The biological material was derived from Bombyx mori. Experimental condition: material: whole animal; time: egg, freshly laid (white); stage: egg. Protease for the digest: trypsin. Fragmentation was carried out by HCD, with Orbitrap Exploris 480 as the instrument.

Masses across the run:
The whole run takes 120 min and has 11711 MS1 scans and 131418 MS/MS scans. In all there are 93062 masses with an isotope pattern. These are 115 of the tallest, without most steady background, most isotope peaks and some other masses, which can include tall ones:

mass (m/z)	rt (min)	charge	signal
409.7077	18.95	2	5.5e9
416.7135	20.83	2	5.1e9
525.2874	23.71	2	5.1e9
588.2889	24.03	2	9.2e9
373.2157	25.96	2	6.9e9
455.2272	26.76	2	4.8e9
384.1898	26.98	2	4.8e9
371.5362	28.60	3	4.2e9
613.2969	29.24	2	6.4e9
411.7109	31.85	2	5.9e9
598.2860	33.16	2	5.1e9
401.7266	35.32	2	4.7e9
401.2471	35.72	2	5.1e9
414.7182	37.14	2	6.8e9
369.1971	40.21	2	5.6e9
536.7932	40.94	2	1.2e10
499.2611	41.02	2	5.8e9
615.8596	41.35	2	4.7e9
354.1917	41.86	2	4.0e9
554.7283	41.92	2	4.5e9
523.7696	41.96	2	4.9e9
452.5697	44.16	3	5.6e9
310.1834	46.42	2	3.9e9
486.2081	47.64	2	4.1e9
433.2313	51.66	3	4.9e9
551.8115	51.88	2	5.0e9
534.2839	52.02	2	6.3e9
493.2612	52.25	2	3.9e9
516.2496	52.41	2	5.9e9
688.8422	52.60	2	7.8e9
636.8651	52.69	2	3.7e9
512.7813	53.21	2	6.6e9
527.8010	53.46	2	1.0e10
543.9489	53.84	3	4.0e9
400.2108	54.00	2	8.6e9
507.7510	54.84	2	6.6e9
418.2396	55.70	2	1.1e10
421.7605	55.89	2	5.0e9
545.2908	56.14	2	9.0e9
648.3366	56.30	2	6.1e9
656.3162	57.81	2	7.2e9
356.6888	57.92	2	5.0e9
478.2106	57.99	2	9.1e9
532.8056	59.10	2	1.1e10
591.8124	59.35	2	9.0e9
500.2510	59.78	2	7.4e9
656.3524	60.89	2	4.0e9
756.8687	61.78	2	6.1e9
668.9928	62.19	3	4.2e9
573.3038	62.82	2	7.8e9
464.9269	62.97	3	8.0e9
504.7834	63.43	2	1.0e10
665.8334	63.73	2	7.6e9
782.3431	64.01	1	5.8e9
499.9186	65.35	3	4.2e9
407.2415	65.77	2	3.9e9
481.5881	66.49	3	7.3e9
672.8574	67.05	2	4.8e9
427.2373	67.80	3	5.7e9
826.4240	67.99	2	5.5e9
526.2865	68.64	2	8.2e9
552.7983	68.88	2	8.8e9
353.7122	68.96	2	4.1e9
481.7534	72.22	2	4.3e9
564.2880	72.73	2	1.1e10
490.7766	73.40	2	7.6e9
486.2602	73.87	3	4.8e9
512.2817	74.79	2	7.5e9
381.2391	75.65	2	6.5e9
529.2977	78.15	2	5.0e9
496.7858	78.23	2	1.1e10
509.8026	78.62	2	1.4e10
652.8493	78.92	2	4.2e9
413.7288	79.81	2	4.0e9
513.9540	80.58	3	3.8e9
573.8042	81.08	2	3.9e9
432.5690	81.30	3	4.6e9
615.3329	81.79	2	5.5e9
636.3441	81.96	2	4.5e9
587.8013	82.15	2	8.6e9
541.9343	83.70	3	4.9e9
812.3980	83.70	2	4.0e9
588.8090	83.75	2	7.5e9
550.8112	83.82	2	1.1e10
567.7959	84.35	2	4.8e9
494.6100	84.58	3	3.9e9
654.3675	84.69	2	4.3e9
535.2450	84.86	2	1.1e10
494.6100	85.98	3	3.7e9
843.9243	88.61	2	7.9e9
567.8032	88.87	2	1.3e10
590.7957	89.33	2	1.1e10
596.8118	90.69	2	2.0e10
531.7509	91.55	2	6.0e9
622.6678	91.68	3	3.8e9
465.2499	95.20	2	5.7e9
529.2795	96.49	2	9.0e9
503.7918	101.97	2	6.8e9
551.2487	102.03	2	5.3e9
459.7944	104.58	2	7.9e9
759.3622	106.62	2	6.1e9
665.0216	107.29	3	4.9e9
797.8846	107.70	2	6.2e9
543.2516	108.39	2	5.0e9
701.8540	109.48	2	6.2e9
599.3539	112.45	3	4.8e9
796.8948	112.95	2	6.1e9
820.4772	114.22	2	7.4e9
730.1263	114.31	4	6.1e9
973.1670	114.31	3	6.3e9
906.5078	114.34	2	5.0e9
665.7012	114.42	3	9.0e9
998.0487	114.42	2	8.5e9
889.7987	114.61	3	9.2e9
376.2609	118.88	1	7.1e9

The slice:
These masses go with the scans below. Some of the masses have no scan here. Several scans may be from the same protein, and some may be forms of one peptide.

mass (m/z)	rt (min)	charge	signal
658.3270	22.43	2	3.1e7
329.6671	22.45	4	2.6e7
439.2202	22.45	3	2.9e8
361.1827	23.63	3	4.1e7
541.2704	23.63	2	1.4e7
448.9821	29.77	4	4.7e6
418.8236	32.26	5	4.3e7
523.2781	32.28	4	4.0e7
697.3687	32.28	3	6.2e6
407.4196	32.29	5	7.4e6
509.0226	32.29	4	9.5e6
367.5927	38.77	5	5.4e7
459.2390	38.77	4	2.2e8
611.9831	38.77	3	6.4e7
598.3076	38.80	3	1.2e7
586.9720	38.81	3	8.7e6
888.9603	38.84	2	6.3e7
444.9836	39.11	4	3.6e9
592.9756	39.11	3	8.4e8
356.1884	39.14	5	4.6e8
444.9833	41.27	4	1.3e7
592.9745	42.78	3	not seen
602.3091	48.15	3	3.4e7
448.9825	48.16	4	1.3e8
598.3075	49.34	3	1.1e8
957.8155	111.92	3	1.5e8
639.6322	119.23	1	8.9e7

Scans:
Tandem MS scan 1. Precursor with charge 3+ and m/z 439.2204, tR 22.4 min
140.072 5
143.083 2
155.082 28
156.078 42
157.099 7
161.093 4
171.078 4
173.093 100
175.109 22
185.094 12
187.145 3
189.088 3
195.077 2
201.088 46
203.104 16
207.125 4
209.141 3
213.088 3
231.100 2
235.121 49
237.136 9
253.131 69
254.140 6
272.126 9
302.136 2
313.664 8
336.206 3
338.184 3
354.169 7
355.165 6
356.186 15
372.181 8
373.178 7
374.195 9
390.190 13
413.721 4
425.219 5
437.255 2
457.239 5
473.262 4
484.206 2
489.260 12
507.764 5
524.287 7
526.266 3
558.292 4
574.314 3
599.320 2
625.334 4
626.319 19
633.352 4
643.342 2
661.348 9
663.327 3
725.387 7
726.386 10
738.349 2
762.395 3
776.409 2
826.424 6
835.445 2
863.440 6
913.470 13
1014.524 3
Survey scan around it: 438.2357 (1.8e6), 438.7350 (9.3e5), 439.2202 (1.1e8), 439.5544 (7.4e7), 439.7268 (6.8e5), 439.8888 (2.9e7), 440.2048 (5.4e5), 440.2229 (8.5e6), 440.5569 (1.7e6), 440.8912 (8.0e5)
Ion assignments: y1 +H = 156.078; y2 +P = 253.131; y3 +H = 390.190; y4 +V = 489.260; y5 +H = 626.319; y5^2 = 313.664; y6 +V = 725.387; y7^2 +T = 413.721; y8 +S = 913.470; y8^2 = 457.239; y9 +T = 1014.524; y9^2 = 507.764; y10^2 +T = 558.292; b2 +AE = 201.088; b3 +T = 302.136; y2-H2O = 235.121; y3-H2O = 372.181; a2 = 173.093; internal TS-CO = 161.093; internal TS-H2O = 171.078; internal TT-CO = 175.109; internal TT-H2O = 185.094; internal TS = 189.088; internal TT = 203.104; internal VH-CO = 209.141; internal ET-H2O = 213.088; internal ET = 231.100; internal VH = 237.136; internal VHV = 336.206; internal TVH = 338.184; internal HVH = 374.195; internal STVH = 425.219; internal TVHV = 437.255; internal VHVH = 473.262
Top hit: AETTSTVHVHPH (99%)

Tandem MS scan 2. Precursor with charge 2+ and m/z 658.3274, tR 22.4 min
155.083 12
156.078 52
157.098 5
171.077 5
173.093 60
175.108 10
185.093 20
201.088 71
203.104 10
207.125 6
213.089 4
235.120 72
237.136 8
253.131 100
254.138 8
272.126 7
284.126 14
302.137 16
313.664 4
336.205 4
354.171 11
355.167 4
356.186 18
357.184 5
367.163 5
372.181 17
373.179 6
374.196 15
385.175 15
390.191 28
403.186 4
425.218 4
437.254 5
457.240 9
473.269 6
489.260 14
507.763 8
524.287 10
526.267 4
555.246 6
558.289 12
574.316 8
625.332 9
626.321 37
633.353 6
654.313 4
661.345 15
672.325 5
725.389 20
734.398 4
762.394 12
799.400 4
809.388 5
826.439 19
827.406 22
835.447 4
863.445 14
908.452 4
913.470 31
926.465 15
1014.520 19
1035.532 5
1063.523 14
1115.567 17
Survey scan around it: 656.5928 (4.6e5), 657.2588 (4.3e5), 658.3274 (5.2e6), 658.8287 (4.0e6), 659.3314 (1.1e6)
The same neutral mass as scan 1, at another charge and at about the same time. The peaks in common include that scan's y4, y5, y6, y8, y8^2, y9, y9^2 and y10^2.
Ion assignments: y1 +H = 156.078; y2 +P = 253.131; y3 +H = 390.191; y4 +V = 489.260; y5 +H = 626.321; y6 +V = 725.389; y7 +T = 826.439; y8 +S = 913.470; y8^2 = 457.240; y9 +T = 1014.520; y9^2 = 507.763; y10 +T = 1115.567; y10^2 = 558.289; b2 +AE = 201.088; b3 +T = 302.137; b4 +T = 403.186; b9 = 926.465; b10 +H = 1063.523; y2-H2O = 235.120; y3-H2O = 372.181; b3-H2O = 284.126; b4-H2O = 385.175; b7-H2O = 672.325; b8-H2O = 809.388; b9-H2O = 908.452; a2 = 173.093; a10 = 1035.532; internal TT-CO = 175.108; internal TT-H2O = 185.093; internal TT = 203.104; internal VH = 237.136; internal VHV = 336.205; internal HVH = 374.196; internal STVH = 425.218; internal TVHV = 437.254
Top hit: AETTSTVHVHPH (99%)

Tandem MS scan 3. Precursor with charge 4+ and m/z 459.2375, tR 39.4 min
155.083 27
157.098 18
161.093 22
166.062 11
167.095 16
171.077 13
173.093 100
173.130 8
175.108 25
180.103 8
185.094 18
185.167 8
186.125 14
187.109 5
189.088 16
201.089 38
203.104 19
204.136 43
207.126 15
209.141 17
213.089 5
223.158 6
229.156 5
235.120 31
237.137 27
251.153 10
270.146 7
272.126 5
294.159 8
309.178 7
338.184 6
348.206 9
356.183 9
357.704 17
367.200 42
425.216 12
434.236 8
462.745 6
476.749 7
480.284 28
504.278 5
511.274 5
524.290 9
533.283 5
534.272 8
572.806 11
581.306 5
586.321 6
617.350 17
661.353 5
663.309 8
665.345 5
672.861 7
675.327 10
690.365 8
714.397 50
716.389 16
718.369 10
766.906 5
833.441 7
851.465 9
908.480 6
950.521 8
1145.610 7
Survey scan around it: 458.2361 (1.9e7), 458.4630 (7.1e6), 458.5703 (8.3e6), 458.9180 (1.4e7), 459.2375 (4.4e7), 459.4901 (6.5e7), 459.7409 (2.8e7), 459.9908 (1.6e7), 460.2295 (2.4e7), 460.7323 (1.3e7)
Relative to scan 2, this peptide measures about 518.28 Da heavier. Shared peaks include that scan's b2. Moved by the same mass, divided by the ion's charge: that scan's y3 to 908.480 (y7 here), y8^2 to 716.389 (y12^2 here), y9^2 to 766.906 (y13^2 here).
Ion assignments: y2 +GK = 204.136; y3 +Y = 367.200; y4 +L = 480.284; y5 +H = 617.350; y5^2 = 309.178; y6 +P = 714.397; y6^2 = 357.704; y7 +H(+57.02) = 908.480; y8^2 +V = 504.278; y9^2 +H = 572.806; y11^2 +TV = 672.861; y12^2 +S = 716.389; y13^2 +T = 766.906; b2 +AE = 201.089; y2-H2O = 186.125; y2-NH3 = 187.109; a2 = 173.093; internal TS-CO = 161.093; internal TS-H2O = 171.077; internal TT-CO = 175.108; internal TT-H2O = 185.094; internal TS = 189.088; internal TT = 203.104; internal PH-CO = 207.126; internal VH-CO = 209.141; internal HL-CO = 223.158; internal PH = 235.120; internal VH = 237.137; internal HL = 251.153; internal VH(+57.02) = 294.159; internal TVH = 338.184; internal PHL = 348.206; internal STVH = 425.216; internal PHLY = 511.274
Top hit: AETTSTVHVH(+57.02)PHLYGK (50%) or AETTSTVH(+57.02)VHPHLYGK (20%)
Too few site-determining ions to place the modification firmly.

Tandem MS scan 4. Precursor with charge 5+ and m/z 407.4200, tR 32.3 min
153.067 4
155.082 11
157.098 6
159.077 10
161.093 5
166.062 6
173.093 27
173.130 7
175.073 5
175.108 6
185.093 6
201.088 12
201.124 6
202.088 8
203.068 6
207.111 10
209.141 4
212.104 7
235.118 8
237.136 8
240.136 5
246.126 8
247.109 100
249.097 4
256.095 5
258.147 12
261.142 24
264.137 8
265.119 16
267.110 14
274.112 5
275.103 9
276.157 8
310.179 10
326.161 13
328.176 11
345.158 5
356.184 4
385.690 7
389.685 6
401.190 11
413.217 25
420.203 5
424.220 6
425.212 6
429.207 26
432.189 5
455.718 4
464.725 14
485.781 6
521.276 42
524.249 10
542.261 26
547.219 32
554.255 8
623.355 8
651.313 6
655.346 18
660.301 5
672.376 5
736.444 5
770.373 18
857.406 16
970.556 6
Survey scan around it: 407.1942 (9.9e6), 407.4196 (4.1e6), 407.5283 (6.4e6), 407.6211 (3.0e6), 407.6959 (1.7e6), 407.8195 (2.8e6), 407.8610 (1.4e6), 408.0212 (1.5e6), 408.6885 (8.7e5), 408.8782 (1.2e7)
Relative to scan 1, the neutral mass is about 717.42 Da heavier. Recurring here: that scan's b2. Shifted by that mass, divided by the ion's charge: that scan's y2 to 970.556 (y8 here), y5^2 to 672.376 (y11^2 here).
Ion assignments: y5 = 623.355; y6 +L = 736.444; y8 +PH = 970.556; y8^2 = 485.781; y11^2 +HVH = 672.376; b2 +AE = 201.088; y2-NH3 = 258.147; a2 = 173.093
Top hit: AETTSTVHVHPHLYGKQK (90%)
Apparently also in the isolation window: QYASDLEHEK, 3+, precursor 407.19. Ions: y2 = 276.157; y3 = 413.217; y4 = 542.261; y5 = 655.346; y6 = 770.373; y7 = 857.406

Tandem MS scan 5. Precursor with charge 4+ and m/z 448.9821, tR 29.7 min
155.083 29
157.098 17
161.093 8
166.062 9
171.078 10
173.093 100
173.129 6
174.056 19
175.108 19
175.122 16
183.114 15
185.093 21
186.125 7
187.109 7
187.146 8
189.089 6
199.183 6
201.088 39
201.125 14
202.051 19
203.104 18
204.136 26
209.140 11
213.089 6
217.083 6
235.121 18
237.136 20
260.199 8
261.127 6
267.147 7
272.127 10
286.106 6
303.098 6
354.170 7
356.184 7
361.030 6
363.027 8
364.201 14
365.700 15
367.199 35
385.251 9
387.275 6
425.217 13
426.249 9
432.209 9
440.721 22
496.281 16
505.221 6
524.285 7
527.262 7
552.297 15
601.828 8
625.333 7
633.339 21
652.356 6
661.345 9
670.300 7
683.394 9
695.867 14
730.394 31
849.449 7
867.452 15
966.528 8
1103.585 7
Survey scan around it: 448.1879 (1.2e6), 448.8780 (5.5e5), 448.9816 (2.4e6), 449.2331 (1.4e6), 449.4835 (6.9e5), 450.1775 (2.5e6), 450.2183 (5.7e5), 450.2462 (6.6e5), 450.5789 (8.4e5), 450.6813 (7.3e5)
Relative to scan 4, the neutral mass is about 240.16 Da lighter. Recurring here: that scan's b2. Moved by the same mass, divided by the ion's charge: that scan's y8 to 730.394 (y6 here), y8^2 to 365.700 (y6^2 here), y11^2 to 552.297 (y9^2 here).
Ion assignments: y2 +GK = 204.136; y3 +Y = 367.199; y5 +H(+15.99)L = 633.339; y6 +P = 730.394; y6^2 = 365.700; y7 +H = 867.452; y8 +V = 966.528; y9 +H = 1103.585; y9^2 = 552.297; y10^2 +V = 601.828; y11^2 +T = 652.356; y12^2 +S = 695.867; b2 +AE = 201.088; y2-H2O = 186.125; y2-NH3 = 187.109; a2 = 173.093; internal PH(+15.99)L = 364.201; internal STVH = 425.217; internal PH(+15.99)LY = 527.262
Top hit: AETTSTVHVHPH(+15.99)LYGK (50%)

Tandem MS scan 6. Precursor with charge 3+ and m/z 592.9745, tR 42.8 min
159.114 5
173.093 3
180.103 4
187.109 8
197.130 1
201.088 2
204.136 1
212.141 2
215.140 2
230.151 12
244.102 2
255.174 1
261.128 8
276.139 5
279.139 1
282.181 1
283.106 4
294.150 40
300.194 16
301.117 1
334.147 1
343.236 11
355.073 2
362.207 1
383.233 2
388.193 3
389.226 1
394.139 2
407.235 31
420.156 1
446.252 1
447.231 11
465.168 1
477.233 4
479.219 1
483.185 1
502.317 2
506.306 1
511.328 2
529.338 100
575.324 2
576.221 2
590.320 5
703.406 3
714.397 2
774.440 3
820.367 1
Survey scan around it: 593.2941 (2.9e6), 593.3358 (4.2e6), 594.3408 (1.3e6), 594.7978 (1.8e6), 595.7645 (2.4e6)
Ion assignments: y2 +GK = 204.136; y6 = 714.397; b2 +AE = 201.088; y2-NH3 = 187.109; a2 = 173.093
Top hit: AETTSTVHVHPHLYGK (60%)

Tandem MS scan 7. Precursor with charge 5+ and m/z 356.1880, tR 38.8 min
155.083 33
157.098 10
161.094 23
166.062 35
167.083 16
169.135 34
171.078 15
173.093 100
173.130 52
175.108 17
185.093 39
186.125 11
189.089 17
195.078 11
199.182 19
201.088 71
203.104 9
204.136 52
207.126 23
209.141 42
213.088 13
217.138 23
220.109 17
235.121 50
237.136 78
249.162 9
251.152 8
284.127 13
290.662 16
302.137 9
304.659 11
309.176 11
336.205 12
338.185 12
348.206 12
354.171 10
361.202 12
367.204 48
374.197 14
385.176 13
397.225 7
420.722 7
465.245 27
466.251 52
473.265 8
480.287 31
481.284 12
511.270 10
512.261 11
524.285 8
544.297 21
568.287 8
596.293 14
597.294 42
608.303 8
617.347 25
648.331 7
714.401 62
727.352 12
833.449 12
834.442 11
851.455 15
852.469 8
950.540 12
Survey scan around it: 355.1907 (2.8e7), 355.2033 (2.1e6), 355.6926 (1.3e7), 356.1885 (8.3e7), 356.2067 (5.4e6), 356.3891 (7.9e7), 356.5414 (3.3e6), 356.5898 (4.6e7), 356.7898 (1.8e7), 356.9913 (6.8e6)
Relative to scan 4, this peptide measures about 256.16 Da lighter. Shared peaks include that scan's b2. Moved by the same mass, divided by the ion's charge: that scan's y5 to 367.204 (y3 here), y6 to 480.287 (y4 here), y8 to 714.401 (y6 here), y11^2 to 544.297 (y9^2 here).
Ion assignments: y2 +GK = 204.136; y3 +Y = 367.204; y4 +L = 480.287; y5 +H = 617.347; y5^2 = 309.176; y6 +P = 714.401; y7 +H = 851.455; y8 +V = 950.540; y9^2 +H = 544.297; b2 +AE = 201.088; b3 +T = 302.137; y2-H2O = 186.125; y7-NH3 = 834.442; b3-H2O = 284.127; b4-H2O = 385.176; a2 = 173.093; internal VHV = 336.205; internal TVH = 338.185; internal PHL = 348.206; internal HVH = 374.197; internal VHVH = 473.265; internal PHLY = 511.270
Top hit: AETTSTVHVHPHLYGK (99%)

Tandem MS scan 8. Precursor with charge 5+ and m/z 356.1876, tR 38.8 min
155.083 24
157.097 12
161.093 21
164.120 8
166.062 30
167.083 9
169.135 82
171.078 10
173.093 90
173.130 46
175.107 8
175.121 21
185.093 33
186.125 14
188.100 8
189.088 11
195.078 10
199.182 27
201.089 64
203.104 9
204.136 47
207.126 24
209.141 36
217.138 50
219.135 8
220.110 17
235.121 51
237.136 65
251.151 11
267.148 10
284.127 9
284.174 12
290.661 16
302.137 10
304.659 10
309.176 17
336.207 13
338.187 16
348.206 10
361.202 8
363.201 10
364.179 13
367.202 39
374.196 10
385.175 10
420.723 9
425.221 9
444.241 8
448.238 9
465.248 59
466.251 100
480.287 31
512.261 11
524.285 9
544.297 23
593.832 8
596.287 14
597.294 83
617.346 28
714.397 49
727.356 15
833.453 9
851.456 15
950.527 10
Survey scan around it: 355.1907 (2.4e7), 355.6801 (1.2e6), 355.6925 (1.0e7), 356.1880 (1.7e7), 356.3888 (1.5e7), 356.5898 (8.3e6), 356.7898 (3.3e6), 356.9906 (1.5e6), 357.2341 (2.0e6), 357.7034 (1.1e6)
Same precursor as scan 7 and at about the same time. Recurring here: scan 7's y3, y4, y5, y5^2, y6, y7, y8 and y9^2.
Ion assignments: y2 +GK = 204.136; y3 +Y = 367.202; y4 +L = 480.287; y5 +H = 617.346; y5^2 = 309.176; y6 +P = 714.397; y7 +H = 851.456; y8 +V = 950.527; y9^2 +H = 544.297; y9^3 = 363.201; y10^2 +V = 593.832; b2 +AE = 201.089; b3 +T = 302.137; y2-H2O = 186.125; b3-H2O = 284.127; b4-H2O = 385.175; a2 = 173.093; internal VHV = 336.207; internal TVH = 338.187; internal PHL = 348.206; internal HVH = 374.196; internal STVH = 425.221
Top hit: AETTSTVHVHPHLYGK (99%)

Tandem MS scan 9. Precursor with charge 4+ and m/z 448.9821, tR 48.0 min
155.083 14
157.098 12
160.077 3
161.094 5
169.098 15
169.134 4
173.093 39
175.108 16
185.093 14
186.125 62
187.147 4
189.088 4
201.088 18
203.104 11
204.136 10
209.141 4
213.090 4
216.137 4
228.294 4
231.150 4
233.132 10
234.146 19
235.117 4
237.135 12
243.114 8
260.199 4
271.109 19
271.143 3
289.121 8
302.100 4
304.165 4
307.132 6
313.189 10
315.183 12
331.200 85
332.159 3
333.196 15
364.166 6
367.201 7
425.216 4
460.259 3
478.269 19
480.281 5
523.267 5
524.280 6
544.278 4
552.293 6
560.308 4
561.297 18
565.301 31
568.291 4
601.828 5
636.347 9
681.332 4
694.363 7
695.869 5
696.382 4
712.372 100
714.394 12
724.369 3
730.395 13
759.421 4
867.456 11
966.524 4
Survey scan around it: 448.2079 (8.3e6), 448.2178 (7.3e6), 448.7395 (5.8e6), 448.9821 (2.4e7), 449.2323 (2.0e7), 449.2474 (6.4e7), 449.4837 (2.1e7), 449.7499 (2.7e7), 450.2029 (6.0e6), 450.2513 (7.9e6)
Ion assignments: y2 +GK = 204.136; y3 +Y = 367.201; y4 +L = 480.281; y6 +PH = 714.394; y7 +H(+15.99) = 867.456; y8 +V = 966.524; y9^2 +H = 552.293; y10^2 +V = 601.828; y12^2 +ST = 695.869; b2 +AE = 201.088; y2-H2O = 186.125; a2 = 173.093
Top hit: AETTSTVHVH(+15.99)PHLYGK (40%) or AETTSTVHVHPH(+15.99)LYGK (25%) or AETTSTVHVHP(+15.99)HLYGK (10%)
Too few site-determining ions to place the modification firmly.

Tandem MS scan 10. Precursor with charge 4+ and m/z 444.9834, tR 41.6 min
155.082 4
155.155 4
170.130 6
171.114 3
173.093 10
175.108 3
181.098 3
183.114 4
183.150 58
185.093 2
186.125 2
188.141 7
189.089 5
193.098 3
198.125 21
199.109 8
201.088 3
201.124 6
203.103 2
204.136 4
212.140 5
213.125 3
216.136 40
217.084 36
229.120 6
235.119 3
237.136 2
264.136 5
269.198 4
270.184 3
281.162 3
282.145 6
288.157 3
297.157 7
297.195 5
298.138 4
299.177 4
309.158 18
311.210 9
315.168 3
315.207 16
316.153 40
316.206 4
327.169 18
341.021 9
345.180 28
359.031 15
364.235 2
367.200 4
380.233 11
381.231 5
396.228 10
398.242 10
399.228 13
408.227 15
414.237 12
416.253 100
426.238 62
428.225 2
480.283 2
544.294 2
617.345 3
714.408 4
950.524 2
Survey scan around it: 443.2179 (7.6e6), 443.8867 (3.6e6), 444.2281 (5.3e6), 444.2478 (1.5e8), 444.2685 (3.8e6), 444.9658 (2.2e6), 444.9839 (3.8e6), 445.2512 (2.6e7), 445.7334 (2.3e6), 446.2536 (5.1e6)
The same neutral mass as scan 7, at another charge, but 3 min later. The peaks in common include that scan's b2, y2, y3, y4, y5, y6, y8 and y9^2.
Ion assignments: y2 +GK = 204.136; y3 +Y = 367.200; y4 +L = 480.283; y5 +H = 617.345; y6 +P = 714.408; y7^2 +H = 426.238; y8 +V = 950.524; y9^2 +H = 544.294; y10^3 +V = 396.228; b2 +AE = 201.088; y2-H2O = 186.125; a2 = 173.093
Top hit: AETTSTVHVHPHLYGK (90%)

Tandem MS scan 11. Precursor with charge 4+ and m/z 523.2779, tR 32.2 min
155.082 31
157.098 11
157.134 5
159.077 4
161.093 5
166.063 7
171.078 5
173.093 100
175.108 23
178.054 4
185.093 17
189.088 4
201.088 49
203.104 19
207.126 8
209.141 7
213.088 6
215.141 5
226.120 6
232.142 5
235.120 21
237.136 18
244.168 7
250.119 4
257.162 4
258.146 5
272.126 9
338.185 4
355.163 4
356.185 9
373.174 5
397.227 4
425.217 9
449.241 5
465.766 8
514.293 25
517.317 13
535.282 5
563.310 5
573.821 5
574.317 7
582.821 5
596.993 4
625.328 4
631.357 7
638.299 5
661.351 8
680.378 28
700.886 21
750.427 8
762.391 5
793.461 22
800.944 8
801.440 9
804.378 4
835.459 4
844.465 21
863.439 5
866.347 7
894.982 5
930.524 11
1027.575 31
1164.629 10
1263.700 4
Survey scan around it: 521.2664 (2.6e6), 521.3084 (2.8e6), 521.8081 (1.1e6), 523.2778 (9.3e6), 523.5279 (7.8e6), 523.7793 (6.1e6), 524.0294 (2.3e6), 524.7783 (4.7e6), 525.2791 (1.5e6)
Compared with scan 4, this peptide measures about 57.02 Da heavier. Shared peaks include that scan's b2. Shifted by that mass, divided by the ion's charge: scan 4's y5 to 680.378, y6 to 793.461, y8 to 1027.575, y8^2 to 514.293, y11^2 to 700.886.
Ion assignments: y4 = 517.317; y5 +Y = 680.378; y6 +L = 793.461; y7 +H = 930.524; y7^2 = 465.766; y8 +P = 1027.575; y8^2 = 514.293; y9 +H = 1164.629; y9^2 = 582.821; y10 +V = 1263.700; y11^2 +H = 700.886; y12^2 +V = 750.427; y13^2 +T = 800.944; y14^2 +S = 844.465; y14^3 = 563.310; y15^2 +T = 894.982; y15^3 = 596.993; b2 +AE = 201.088; y2-H2O = 257.162; y2-NH3 = 258.146; y14-H2O^2 = 835.459; a2 = 173.093; internal TS-CO = 161.093; internal TS-H2O = 171.078; internal TT-CO = 175.108; internal TT-H2O = 185.093; internal TS = 189.088; internal TT = 203.104; internal HP-CO = 207.126; internal VH-CO = 209.141; internal HP = 235.120; internal VH = 237.136; internal TVH = 338.185; internal STVH = 425.217; y13^2 13C = 801.440
Top hit: AETTSTVHVHPHLYGK(+57.02)QK (75%)

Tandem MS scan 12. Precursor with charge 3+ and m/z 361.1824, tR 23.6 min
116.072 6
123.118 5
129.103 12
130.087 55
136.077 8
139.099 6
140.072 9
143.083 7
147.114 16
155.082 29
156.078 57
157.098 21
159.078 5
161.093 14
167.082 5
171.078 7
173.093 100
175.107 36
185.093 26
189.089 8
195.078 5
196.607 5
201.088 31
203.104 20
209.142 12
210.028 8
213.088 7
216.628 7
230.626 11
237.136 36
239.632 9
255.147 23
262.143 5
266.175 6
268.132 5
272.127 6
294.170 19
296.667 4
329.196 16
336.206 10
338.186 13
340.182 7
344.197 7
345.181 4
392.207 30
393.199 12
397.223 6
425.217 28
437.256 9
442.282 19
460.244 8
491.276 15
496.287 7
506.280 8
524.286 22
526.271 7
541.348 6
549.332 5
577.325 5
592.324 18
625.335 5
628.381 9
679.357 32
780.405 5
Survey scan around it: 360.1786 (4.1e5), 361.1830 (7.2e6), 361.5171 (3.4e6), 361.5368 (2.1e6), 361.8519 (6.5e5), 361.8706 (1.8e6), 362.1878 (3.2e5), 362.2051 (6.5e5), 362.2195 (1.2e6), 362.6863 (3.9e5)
Against scan 1, the neutral mass is about 234.11 Da lighter. Shared peaks include scan 1's b2 and y1. Moved by the same mass, divided by the ion's charge: that scan's y4 to 255.147 (y2 here), y5 to 392.207 (y3 here), y5^2 to 196.607 (y3^2 here), y6 to 491.276 (y4 here), y7^2 to 296.667 (y5^2 here).
Ion assignments: y1 +H = 156.078; y2 +V = 255.147; y3 +H = 392.207; y3^2 = 196.607; y4 +V = 491.276; y5 +T = 592.324; y5^2 = 296.667; y6 +S = 679.357; y6^2 = 340.182; y7 +T = 780.405; b2 +AE = 201.088; y2-H2O = 237.136; a2 = 173.093; internal VHV = 336.206; internal TVH = 338.186; internal STVH = 425.217; internal TVHV = 437.256
Top hit: AETTSTVHVH (99%)

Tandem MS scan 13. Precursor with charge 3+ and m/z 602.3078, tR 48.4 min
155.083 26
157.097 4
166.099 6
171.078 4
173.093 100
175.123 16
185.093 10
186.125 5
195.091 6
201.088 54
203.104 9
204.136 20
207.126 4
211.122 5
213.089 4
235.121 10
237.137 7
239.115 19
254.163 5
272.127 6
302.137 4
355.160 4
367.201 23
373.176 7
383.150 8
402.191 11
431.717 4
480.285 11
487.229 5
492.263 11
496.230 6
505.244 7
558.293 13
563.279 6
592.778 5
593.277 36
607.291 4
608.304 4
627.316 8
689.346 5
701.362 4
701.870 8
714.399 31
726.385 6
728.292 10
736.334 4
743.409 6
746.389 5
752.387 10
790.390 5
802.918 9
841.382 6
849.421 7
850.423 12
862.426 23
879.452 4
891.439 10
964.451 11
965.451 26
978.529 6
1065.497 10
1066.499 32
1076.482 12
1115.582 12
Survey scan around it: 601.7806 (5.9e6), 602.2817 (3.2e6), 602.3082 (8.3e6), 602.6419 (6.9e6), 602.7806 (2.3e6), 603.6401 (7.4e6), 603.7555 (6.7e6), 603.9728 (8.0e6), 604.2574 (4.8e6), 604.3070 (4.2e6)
Ion assignments: no ion series assigned
Top hit: unidentified

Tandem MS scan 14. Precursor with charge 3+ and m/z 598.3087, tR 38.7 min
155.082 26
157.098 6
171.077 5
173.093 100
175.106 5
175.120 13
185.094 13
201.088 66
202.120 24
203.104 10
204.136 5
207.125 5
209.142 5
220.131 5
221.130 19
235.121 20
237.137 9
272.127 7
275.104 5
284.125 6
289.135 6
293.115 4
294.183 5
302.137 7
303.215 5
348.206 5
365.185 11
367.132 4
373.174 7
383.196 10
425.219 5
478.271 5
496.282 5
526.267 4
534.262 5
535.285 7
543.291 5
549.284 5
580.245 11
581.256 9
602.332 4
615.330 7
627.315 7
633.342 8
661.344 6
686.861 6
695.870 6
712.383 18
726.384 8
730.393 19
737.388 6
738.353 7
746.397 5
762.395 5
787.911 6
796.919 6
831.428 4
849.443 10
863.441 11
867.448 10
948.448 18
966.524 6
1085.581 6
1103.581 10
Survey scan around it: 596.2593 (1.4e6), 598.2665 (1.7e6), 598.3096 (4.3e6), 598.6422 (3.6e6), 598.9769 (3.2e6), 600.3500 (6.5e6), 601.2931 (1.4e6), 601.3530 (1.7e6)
Ion assignments: no ion series assigned
Top hit: unassigned

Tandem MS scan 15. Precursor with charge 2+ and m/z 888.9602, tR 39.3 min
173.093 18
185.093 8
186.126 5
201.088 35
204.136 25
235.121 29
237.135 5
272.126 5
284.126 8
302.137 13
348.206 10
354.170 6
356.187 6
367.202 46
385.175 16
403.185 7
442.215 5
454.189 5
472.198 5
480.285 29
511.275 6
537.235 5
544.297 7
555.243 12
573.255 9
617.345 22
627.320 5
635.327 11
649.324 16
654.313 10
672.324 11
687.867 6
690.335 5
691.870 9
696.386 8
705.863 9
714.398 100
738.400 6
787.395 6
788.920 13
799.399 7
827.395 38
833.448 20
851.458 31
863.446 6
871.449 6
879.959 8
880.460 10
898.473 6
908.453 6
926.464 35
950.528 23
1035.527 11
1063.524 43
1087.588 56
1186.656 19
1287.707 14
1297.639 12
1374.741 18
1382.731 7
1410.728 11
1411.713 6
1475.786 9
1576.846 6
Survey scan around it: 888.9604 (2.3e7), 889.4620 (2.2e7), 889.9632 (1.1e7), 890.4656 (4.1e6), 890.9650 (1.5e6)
Same neutral mass as scan 10, at another charge, but 2 min earlier. Shared peaks include that scan's b2, y2, y3, y4, y5, y6, y8 and y9^2.
Ion assignments: y2 +GK = 204.136; y3 +Y = 367.202; y4 +L = 480.285; y5 +H = 617.345; y6 +P = 714.398; y7 +H = 851.458; y8 +V = 950.528; y9 +H = 1087.588; y9^2 = 544.297; y10 +V = 1186.656; y11 +T = 1287.707; y12 +S = 1374.741; y12^2 = 687.867; y13 +T = 1475.786; y13^2 = 738.400; y14 +T = 1576.846; y14^2 = 788.920; b2 +AE = 201.088; b3 +T = 302.137; b4 +T = 403.185; b7 +STV = 690.335; b8 +H = 827.395; b9 +V = 926.464; b10 +H = 1063.524; b12 +PH = 1297.639; b12^2 = 649.324; b13 +L = 1410.728; b13^2 = 705.863; b14^2 +Y = 787.395; y2-H2O = 186.126; b3-H2O = 284.126; b4-H2O = 385.175; b6-H2O = 573.255; b7-H2O = 672.324; b9-H2O = 908.453; a2 = 173.093; a8 = 799.399; a9 = 898.473; a10 = 1035.527; a13 = 1382.731; p-H2O^2 = 879.959; internal HP = 235.121; internal VH = 237.135; internal PHL = 348.206; p-H2O^2 13C = 880.460
Top hit: AETTSTVHVHPHLYGK (99%)

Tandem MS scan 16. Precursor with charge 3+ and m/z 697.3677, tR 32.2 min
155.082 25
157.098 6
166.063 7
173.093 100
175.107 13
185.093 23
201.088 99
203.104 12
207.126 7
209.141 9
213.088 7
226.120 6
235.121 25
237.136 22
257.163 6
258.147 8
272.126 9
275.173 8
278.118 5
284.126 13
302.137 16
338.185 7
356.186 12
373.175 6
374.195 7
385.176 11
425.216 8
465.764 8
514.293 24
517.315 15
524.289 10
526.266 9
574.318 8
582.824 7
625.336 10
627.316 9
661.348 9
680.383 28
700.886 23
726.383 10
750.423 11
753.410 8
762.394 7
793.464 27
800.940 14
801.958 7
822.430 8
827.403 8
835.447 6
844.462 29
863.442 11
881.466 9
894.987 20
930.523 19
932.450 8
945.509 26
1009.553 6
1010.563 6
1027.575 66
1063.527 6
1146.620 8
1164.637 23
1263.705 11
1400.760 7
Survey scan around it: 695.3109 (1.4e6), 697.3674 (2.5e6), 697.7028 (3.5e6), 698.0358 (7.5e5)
Compared with scan 4, this peptide measures about 57.02 Da heavier. Recurring here: that scan's b2. Shifted by that mass, divided by the ion's charge: scan 4's y5 to 680.383, y6 to 793.464, y8 to 1027.575, y8^2 to 514.293, y11^2 to 700.886.
Ion assignments: y2 +QK = 275.173; y4 +GK(+57.02) = 517.315; y5 +Y = 680.383; y6 +L = 793.464; y7 +H = 930.523; y7^2 = 465.764; y8 +P = 1027.575; y8^2 = 514.293; y9 +H = 1164.637; y9^2 = 582.824; y10 +V = 1263.705; y11 +H = 1400.760; y11^2 = 700.886; y12^2 +V = 750.423; y13^2 +T = 800.940; y14^2 +S = 844.462; y15^2 +T = 894.987; y16^2 +T = 945.509; b2 +AE = 201.088; b3 +T = 302.137; b8 = 827.403; b10 +VH = 1063.527; y2-H2O = 257.163; y2-NH3 = 258.147; b3-H2O = 284.126; b4-H2O = 385.176; a2 = 173.093; internal TT-H2O = 185.093; internal TT = 203.104; internal HP-CO = 207.126; internal VH-CO = 209.141; internal HP = 235.121; internal VH = 237.136; internal TVH = 338.185; internal HVH = 374.195; internal STVH = 425.216; internal PHLYGK(+57.02) = 753.410
Top hit: AETTSTVHVHPHLYGK(+57.02)QK (75%)

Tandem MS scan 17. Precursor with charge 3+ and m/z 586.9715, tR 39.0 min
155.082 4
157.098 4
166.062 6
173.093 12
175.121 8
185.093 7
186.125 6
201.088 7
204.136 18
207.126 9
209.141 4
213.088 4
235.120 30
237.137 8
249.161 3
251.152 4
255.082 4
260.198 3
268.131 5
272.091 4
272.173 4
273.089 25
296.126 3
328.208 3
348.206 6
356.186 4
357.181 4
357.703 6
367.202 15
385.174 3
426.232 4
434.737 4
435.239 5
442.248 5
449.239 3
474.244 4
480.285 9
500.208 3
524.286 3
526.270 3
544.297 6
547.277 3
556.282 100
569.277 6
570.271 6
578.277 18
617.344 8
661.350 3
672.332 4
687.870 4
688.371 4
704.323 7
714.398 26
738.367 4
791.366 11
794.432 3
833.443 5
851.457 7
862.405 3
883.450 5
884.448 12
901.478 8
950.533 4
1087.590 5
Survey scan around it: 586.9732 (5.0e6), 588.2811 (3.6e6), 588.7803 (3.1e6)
Ion assignments: y2 +GK = 204.136; y3 +Y = 367.202; y4 +L = 480.285; y5 +H = 617.344; y6 +P = 714.398; y6^2 = 357.703; y7 +H = 851.457; y7^2 = 426.232; y8 +V = 950.533; y9 +H = 1087.590; y9^2 = 544.297; y12^2 +STV = 687.870; b2 +AE = 201.088; b4 +TT(-18.01) = 385.174; y2-H2O = 186.125; b8-H2O = 791.366; a2 = 173.093; a4 = 357.181; internal PHL = 348.206; y12^2 13C = 688.371
Top hit: AETT(-18.01)STVHVHPHLYGK (45%) or AET(-18.01)TSTVHVHPHLYGK (30%) or AETTST(-18.01)VHVHPHLYGK (5%)
Too few site-determining ions to place the modification firmly.

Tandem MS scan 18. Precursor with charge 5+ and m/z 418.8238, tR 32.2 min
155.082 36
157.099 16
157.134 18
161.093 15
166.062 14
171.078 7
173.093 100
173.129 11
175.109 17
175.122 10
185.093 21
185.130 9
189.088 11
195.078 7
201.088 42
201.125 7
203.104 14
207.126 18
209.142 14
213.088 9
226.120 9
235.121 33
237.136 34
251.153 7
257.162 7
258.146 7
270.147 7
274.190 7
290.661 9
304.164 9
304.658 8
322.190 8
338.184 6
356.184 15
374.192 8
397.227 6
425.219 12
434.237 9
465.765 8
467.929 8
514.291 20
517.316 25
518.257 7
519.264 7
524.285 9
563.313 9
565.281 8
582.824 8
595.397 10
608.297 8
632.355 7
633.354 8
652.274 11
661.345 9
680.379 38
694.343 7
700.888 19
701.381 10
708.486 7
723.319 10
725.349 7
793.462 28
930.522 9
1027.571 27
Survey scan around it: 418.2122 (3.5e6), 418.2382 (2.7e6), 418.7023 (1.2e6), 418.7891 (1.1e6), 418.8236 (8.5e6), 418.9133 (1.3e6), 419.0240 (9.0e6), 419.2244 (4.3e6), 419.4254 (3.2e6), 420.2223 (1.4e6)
Against scan 4, the neutral mass is about 57.02 Da heavier. Shared peaks include scan 4's b2. Moved by the same mass, divided by the ion's charge: scan 4's y5 to 680.379, y6 to 793.462, y8 to 1027.571, y8^2 to 514.291, y11^2 to 700.888.
Ion assignments: y4 = 517.316; y5 +Y = 680.379; y6 +L = 793.462; y7 +H = 930.522; y7^2 = 465.765; y8 +P = 1027.571; y8^2 = 514.291; y9^2 +H = 582.824; y10^2 +V = 632.355; y11^2 +H = 700.888; y14^3 +STV = 563.313; b2 +AE = 201.088; y2-H2O = 257.162; y2-NH3 = 258.146; a2 = 173.093; internal TVH = 338.184; internal STVH = 425.219
Top hit: AETTSTVHVHPHLYGK(+57.02)QK (75%)

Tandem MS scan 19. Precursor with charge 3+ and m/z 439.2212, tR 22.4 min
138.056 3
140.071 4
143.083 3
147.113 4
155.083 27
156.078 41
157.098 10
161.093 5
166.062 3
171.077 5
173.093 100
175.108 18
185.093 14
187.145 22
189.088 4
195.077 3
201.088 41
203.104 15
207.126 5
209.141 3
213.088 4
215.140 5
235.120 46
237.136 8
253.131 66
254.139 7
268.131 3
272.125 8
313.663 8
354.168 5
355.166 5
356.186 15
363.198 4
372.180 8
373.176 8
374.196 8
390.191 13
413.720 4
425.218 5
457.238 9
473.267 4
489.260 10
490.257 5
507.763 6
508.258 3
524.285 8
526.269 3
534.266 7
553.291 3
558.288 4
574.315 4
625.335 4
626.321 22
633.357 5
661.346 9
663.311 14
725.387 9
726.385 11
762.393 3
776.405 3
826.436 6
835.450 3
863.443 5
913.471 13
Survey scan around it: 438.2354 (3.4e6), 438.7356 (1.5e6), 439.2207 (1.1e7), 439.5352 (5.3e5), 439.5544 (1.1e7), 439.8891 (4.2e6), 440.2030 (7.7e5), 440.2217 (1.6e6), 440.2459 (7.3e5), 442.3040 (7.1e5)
The same neutral mass as scan 2, in a different charge state and at about the same time. The peaks in common include that scan's y4, y5, y6, y7, y8, y8^2, y9^2 and y10^2.
Ion assignments: y1 +H = 156.078; y2 +P = 253.131; y3 +H = 390.191; y4 +V = 489.260; y5 +H = 626.321; y5^2 = 313.663; y6 +V = 725.387; y6^2 = 363.198; y7 +T = 826.436; y7^2 = 413.720; y8 +S = 913.471; y8^2 = 457.238; y9^2 +T = 507.763; y10^2 +T = 558.288; b2 +AE = 201.088; y2-H2O = 235.120; y3-H2O = 372.180; a2 = 173.093; internal TS-CO = 161.093; internal TS-H2O = 171.077; internal TT-CO = 175.108; internal TT-H2O = 185.093; internal TS = 189.088; internal TT = 203.104; internal VH-CO = 209.141; internal VH = 237.136; internal HVH = 374.196; internal STVH = 425.218; internal VHVH = 473.267
Top hit: AETTSTVHVHPH (99%)

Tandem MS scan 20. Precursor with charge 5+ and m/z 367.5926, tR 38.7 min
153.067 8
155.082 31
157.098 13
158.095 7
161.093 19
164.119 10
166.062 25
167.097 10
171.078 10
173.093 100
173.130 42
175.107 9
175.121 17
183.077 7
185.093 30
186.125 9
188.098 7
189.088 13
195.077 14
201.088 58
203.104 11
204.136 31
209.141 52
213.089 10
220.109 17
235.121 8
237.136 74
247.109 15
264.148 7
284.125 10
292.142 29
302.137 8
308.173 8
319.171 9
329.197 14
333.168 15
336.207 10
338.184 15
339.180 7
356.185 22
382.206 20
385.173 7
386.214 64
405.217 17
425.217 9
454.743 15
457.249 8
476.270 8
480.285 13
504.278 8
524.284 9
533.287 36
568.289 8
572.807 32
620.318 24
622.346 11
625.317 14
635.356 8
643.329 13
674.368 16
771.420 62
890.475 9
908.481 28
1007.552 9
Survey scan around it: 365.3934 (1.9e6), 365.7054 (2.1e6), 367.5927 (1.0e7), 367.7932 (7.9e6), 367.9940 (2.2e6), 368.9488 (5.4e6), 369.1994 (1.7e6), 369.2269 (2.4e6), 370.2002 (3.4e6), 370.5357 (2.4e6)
Compared with scan 15, the neutral mass is about 57.02 Da heavier. Recurring here: that scan's b2, b3, y2 and y4. Moved by the same mass, divided by the ion's charge: scan 15's y5 to 674.368, y6 to 771.420, y7 to 908.481, y8 to 1007.552, y9^2 to 572.807.
Ion assignments: y2 +GK = 204.136; y4 +LY = 480.285; y5 +H(+57.02) = 674.368; y6 +P = 771.420; y6^2 = 386.214; y7 +H = 908.481; y7^2 = 454.743; y8 +V = 1007.552; y8^2 = 504.278; y9^2 +H = 572.807; y9^3 = 382.206; y10^2 +V = 622.346; b2 +AE = 201.088; b3 +T = 302.137; y2-H2O = 186.125; b2-H2O = 183.077; b3-H2O = 284.125; b4-H2O = 385.173; a2 = 173.093; internal VHV = 336.207; internal TVH = 338.184; internal STVH = 425.217; internal PH(+57.02)LY = 568.289; internal PH(+57.02)LYG = 625.317
Top hit: AETTSTVHVHPH(+57.02)LYGK (90%)

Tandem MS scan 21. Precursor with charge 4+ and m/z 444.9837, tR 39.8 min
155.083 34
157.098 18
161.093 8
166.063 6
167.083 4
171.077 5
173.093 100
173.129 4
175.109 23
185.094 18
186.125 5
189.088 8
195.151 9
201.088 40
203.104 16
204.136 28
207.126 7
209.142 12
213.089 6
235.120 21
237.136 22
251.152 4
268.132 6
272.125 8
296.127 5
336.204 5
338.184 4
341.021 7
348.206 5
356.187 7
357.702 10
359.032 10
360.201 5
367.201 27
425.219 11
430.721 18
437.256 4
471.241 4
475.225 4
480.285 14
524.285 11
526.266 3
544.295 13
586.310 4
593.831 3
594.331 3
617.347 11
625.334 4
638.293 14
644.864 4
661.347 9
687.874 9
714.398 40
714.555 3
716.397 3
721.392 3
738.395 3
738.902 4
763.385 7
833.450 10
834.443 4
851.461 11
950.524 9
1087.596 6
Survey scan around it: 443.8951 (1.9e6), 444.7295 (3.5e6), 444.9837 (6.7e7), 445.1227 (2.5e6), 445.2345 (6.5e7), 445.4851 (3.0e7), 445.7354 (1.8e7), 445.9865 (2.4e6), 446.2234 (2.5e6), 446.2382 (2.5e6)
Same neutral mass as scan 15, at another charge and at about the same time. The peaks in common include scan 15's y5, y6, y7, y8, y9, y9^2, y12^2 and y13^2.
Ion assignments: y2 +GK = 204.136; y3 +Y = 367.201; y4 +L = 480.285; y5 +H = 617.347; y6 +P = 714.398; y6^2 = 357.702; y7 +H = 851.461; y8 +V = 950.524; y9 +H = 1087.596; y9^2 = 544.295; y10^2 +V = 593.831; y12^2 +ST = 687.874; y13^2 +T = 738.395; b2 +AE = 201.088; y2-H2O = 186.125; a2 = 173.093; internal TS-CO = 161.093; internal TS-H2O = 171.077; internal TT-CO = 175.109; internal TT-H2O = 185.094; internal TS = 189.088; internal TT = 203.104; internal HP-CO = 207.126; internal VH-CO = 209.142; internal HP = 235.120; internal VH = 237.136; internal HL = 251.152; internal VHV = 336.204; internal TVH = 338.184; internal PHL = 348.206; internal STVH = 425.219; internal TVHV = 437.256; internal HLYG = 471.241; y10^2 13C = 594.331; y13^2 13C = 738.902
Top hit: AETTSTVHVHPHLYGK (99%)

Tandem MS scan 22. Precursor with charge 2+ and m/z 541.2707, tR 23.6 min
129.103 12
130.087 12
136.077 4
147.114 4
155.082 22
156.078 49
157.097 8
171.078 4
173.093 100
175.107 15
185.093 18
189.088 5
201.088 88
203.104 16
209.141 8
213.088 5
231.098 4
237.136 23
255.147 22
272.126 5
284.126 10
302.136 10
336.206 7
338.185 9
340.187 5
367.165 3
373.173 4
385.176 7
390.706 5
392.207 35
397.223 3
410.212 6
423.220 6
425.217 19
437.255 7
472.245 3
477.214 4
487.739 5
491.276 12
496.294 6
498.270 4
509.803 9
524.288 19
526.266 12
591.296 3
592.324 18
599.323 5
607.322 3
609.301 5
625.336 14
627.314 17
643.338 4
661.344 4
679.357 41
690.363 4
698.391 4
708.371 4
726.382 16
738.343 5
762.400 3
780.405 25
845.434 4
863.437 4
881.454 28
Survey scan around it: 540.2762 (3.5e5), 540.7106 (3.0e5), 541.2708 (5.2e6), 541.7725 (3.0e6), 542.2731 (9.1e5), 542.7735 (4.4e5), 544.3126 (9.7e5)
Same neutral mass as scan 12, in a different charge state and at about the same time. Recurring here: scan 12's b2, y1, y2, y3, y4, y5, y6 and y7.
Ion assignments: y1 +H = 156.078; y2 +V = 255.147; y3 +H = 392.207; y4 +V = 491.276; y5 +T = 592.324; y6 +S = 679.357; y7 +T = 780.405; y7^2 = 390.706; y8 +T = 881.454; b2 +AE = 201.088; b3 +T = 302.136; y2-H2O = 237.136; y6-H2O = 661.344; y7-H2O = 762.400; y8-H2O = 863.437; b3-H2O = 284.126; b4-H2O = 385.176; a2 = 173.093; internal TS-H2O = 171.078; internal TT-CO = 175.107; internal TT-H2O = 185.093; internal TS = 189.088; internal TT = 203.104; internal ET-H2O = 213.088; internal ET = 231.098; internal VHV = 336.206; internal TVH = 338.185; internal STVH = 425.217; internal TVHV = 437.255
Top hit: AETTSTVHVH (99%)

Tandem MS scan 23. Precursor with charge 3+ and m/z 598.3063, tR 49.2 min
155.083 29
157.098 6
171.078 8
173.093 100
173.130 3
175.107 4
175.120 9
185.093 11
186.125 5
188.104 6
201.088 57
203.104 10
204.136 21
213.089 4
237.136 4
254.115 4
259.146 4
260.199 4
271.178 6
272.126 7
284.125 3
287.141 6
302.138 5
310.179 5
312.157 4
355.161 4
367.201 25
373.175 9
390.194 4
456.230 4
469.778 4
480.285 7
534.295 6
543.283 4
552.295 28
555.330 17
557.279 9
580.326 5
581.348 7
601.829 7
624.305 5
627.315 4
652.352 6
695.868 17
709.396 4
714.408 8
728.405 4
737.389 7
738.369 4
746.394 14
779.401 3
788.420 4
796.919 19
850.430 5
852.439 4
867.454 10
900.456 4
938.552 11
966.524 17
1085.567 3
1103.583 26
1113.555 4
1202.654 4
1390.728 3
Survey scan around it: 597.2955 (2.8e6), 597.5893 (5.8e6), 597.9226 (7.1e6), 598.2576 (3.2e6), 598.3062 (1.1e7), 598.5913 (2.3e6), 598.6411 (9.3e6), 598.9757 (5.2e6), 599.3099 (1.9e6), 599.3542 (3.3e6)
Relative to scan 15, this peptide measures about 15.99 Da heavier. Shared peaks include scan 15's b2, b3, y2, y3 and y4. Moved by the same mass, divided by the ion's charge: that scan's y7 to 867.454, y8 to 966.524, y9 to 1103.583, y9^2 to 552.295, y10 to 1202.654.
Ion assignments: y2 +GK = 204.136; y3 +Y = 367.201; y4 +L = 480.285; y7 +H(+15.99)PH = 867.454; y8 +V = 966.524; y9 +H = 1103.583; y9^2 = 552.295; y10 +V = 1202.654; y10^2 = 601.829; y11^2 +T = 652.352; y12 +S = 1390.728; y12^2 = 695.868; y13^2 +T = 746.394; y14^2 +T = 796.919; b2 +AE = 201.088; b3 +T = 302.138; y2-H2O = 186.125; y7-NH3 = 850.430; y13-H2O^2 = 737.389; y15-H2O^2 = 852.439; b3-H2O = 284.125; a2 = 173.093; internal TT-H2O = 185.093; internal TT = 203.104; internal VH = 237.136; internal HVH(+15.99) = 390.194
Top hit: AETTSTVHVH(+15.99)PHLYGK (70%)

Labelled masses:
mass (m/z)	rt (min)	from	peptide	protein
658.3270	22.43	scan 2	AETTSTVHVHPH	VG
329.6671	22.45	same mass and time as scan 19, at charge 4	AETTSTVHVHPH	VG
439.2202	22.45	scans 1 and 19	AETTSTVHVHPH	VG
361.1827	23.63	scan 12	AETTSTVHVH	VG
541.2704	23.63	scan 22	AETTSTVHVH	VG
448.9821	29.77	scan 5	AETTSTVHVHPH(+15.99)LYGK (uncertain)	VG, if the peptide is right
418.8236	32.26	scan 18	AETTSTVHVHPHLYGK(+57.02)QK (uncertain)	VG, if the peptide is right
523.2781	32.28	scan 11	AETTSTVHVHPHLYGK(+57.02)QK (uncertain)	VG, if the peptide is right
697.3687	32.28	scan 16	AETTSTVHVHPHLYGK(+57.02)QK (uncertain)	VG, if the peptide is right
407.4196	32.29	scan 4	AETTSTVHVHPHLYGKQK	VG
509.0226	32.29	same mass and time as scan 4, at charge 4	AETTSTVHVHPHLYGKQK	VG
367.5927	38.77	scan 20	AETTSTVHVHPH(+57.02)LYGK	VG
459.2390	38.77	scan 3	AETTSTVHVH(+57.02)PHLYGK (uncertain)	VG, if the peptide is right
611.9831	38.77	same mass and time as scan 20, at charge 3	AETTSTVHVHPH(+57.02)LYGK	VG
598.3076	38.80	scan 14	unlabelled	-
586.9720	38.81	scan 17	AETT(-18.01)STVHVHPHLYGK (site uncertain)	VG
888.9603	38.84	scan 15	AETTSTVHVHPHLYGK	VG
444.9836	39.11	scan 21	AETTSTVHVHPHLYGK	VG
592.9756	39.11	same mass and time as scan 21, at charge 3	AETTSTVHVHPHLYGK	VG
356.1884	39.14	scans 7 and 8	AETTSTVHVHPHLYGK	VG
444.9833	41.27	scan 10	AETTSTVHVHPHLYGK	VG
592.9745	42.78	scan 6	AETTSTVHVHPHLYGK (uncertain)	VG, if the peptide is right
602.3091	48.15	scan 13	unlabelled	-
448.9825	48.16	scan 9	AETTSTVHVH(+15.99)PHLYGK (only a guess)	VG, if the peptide is right
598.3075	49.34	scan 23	AETTSTVHVH(+15.99)PHLYGK (uncertain)	VG, if the peptide is right
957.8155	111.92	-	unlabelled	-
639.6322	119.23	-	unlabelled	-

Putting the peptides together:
- Scans 1, 2, 4, 7, 8, 10, 12, 15, 17, 19, 20, 21 and 22: 4 peptides of Vitellogenin (VG, Q27309). These scans cover residues 270-287 of its 1782 residues. Scans 3, 5, 6, 9, 11, 16, 18 and 23 may belong here too.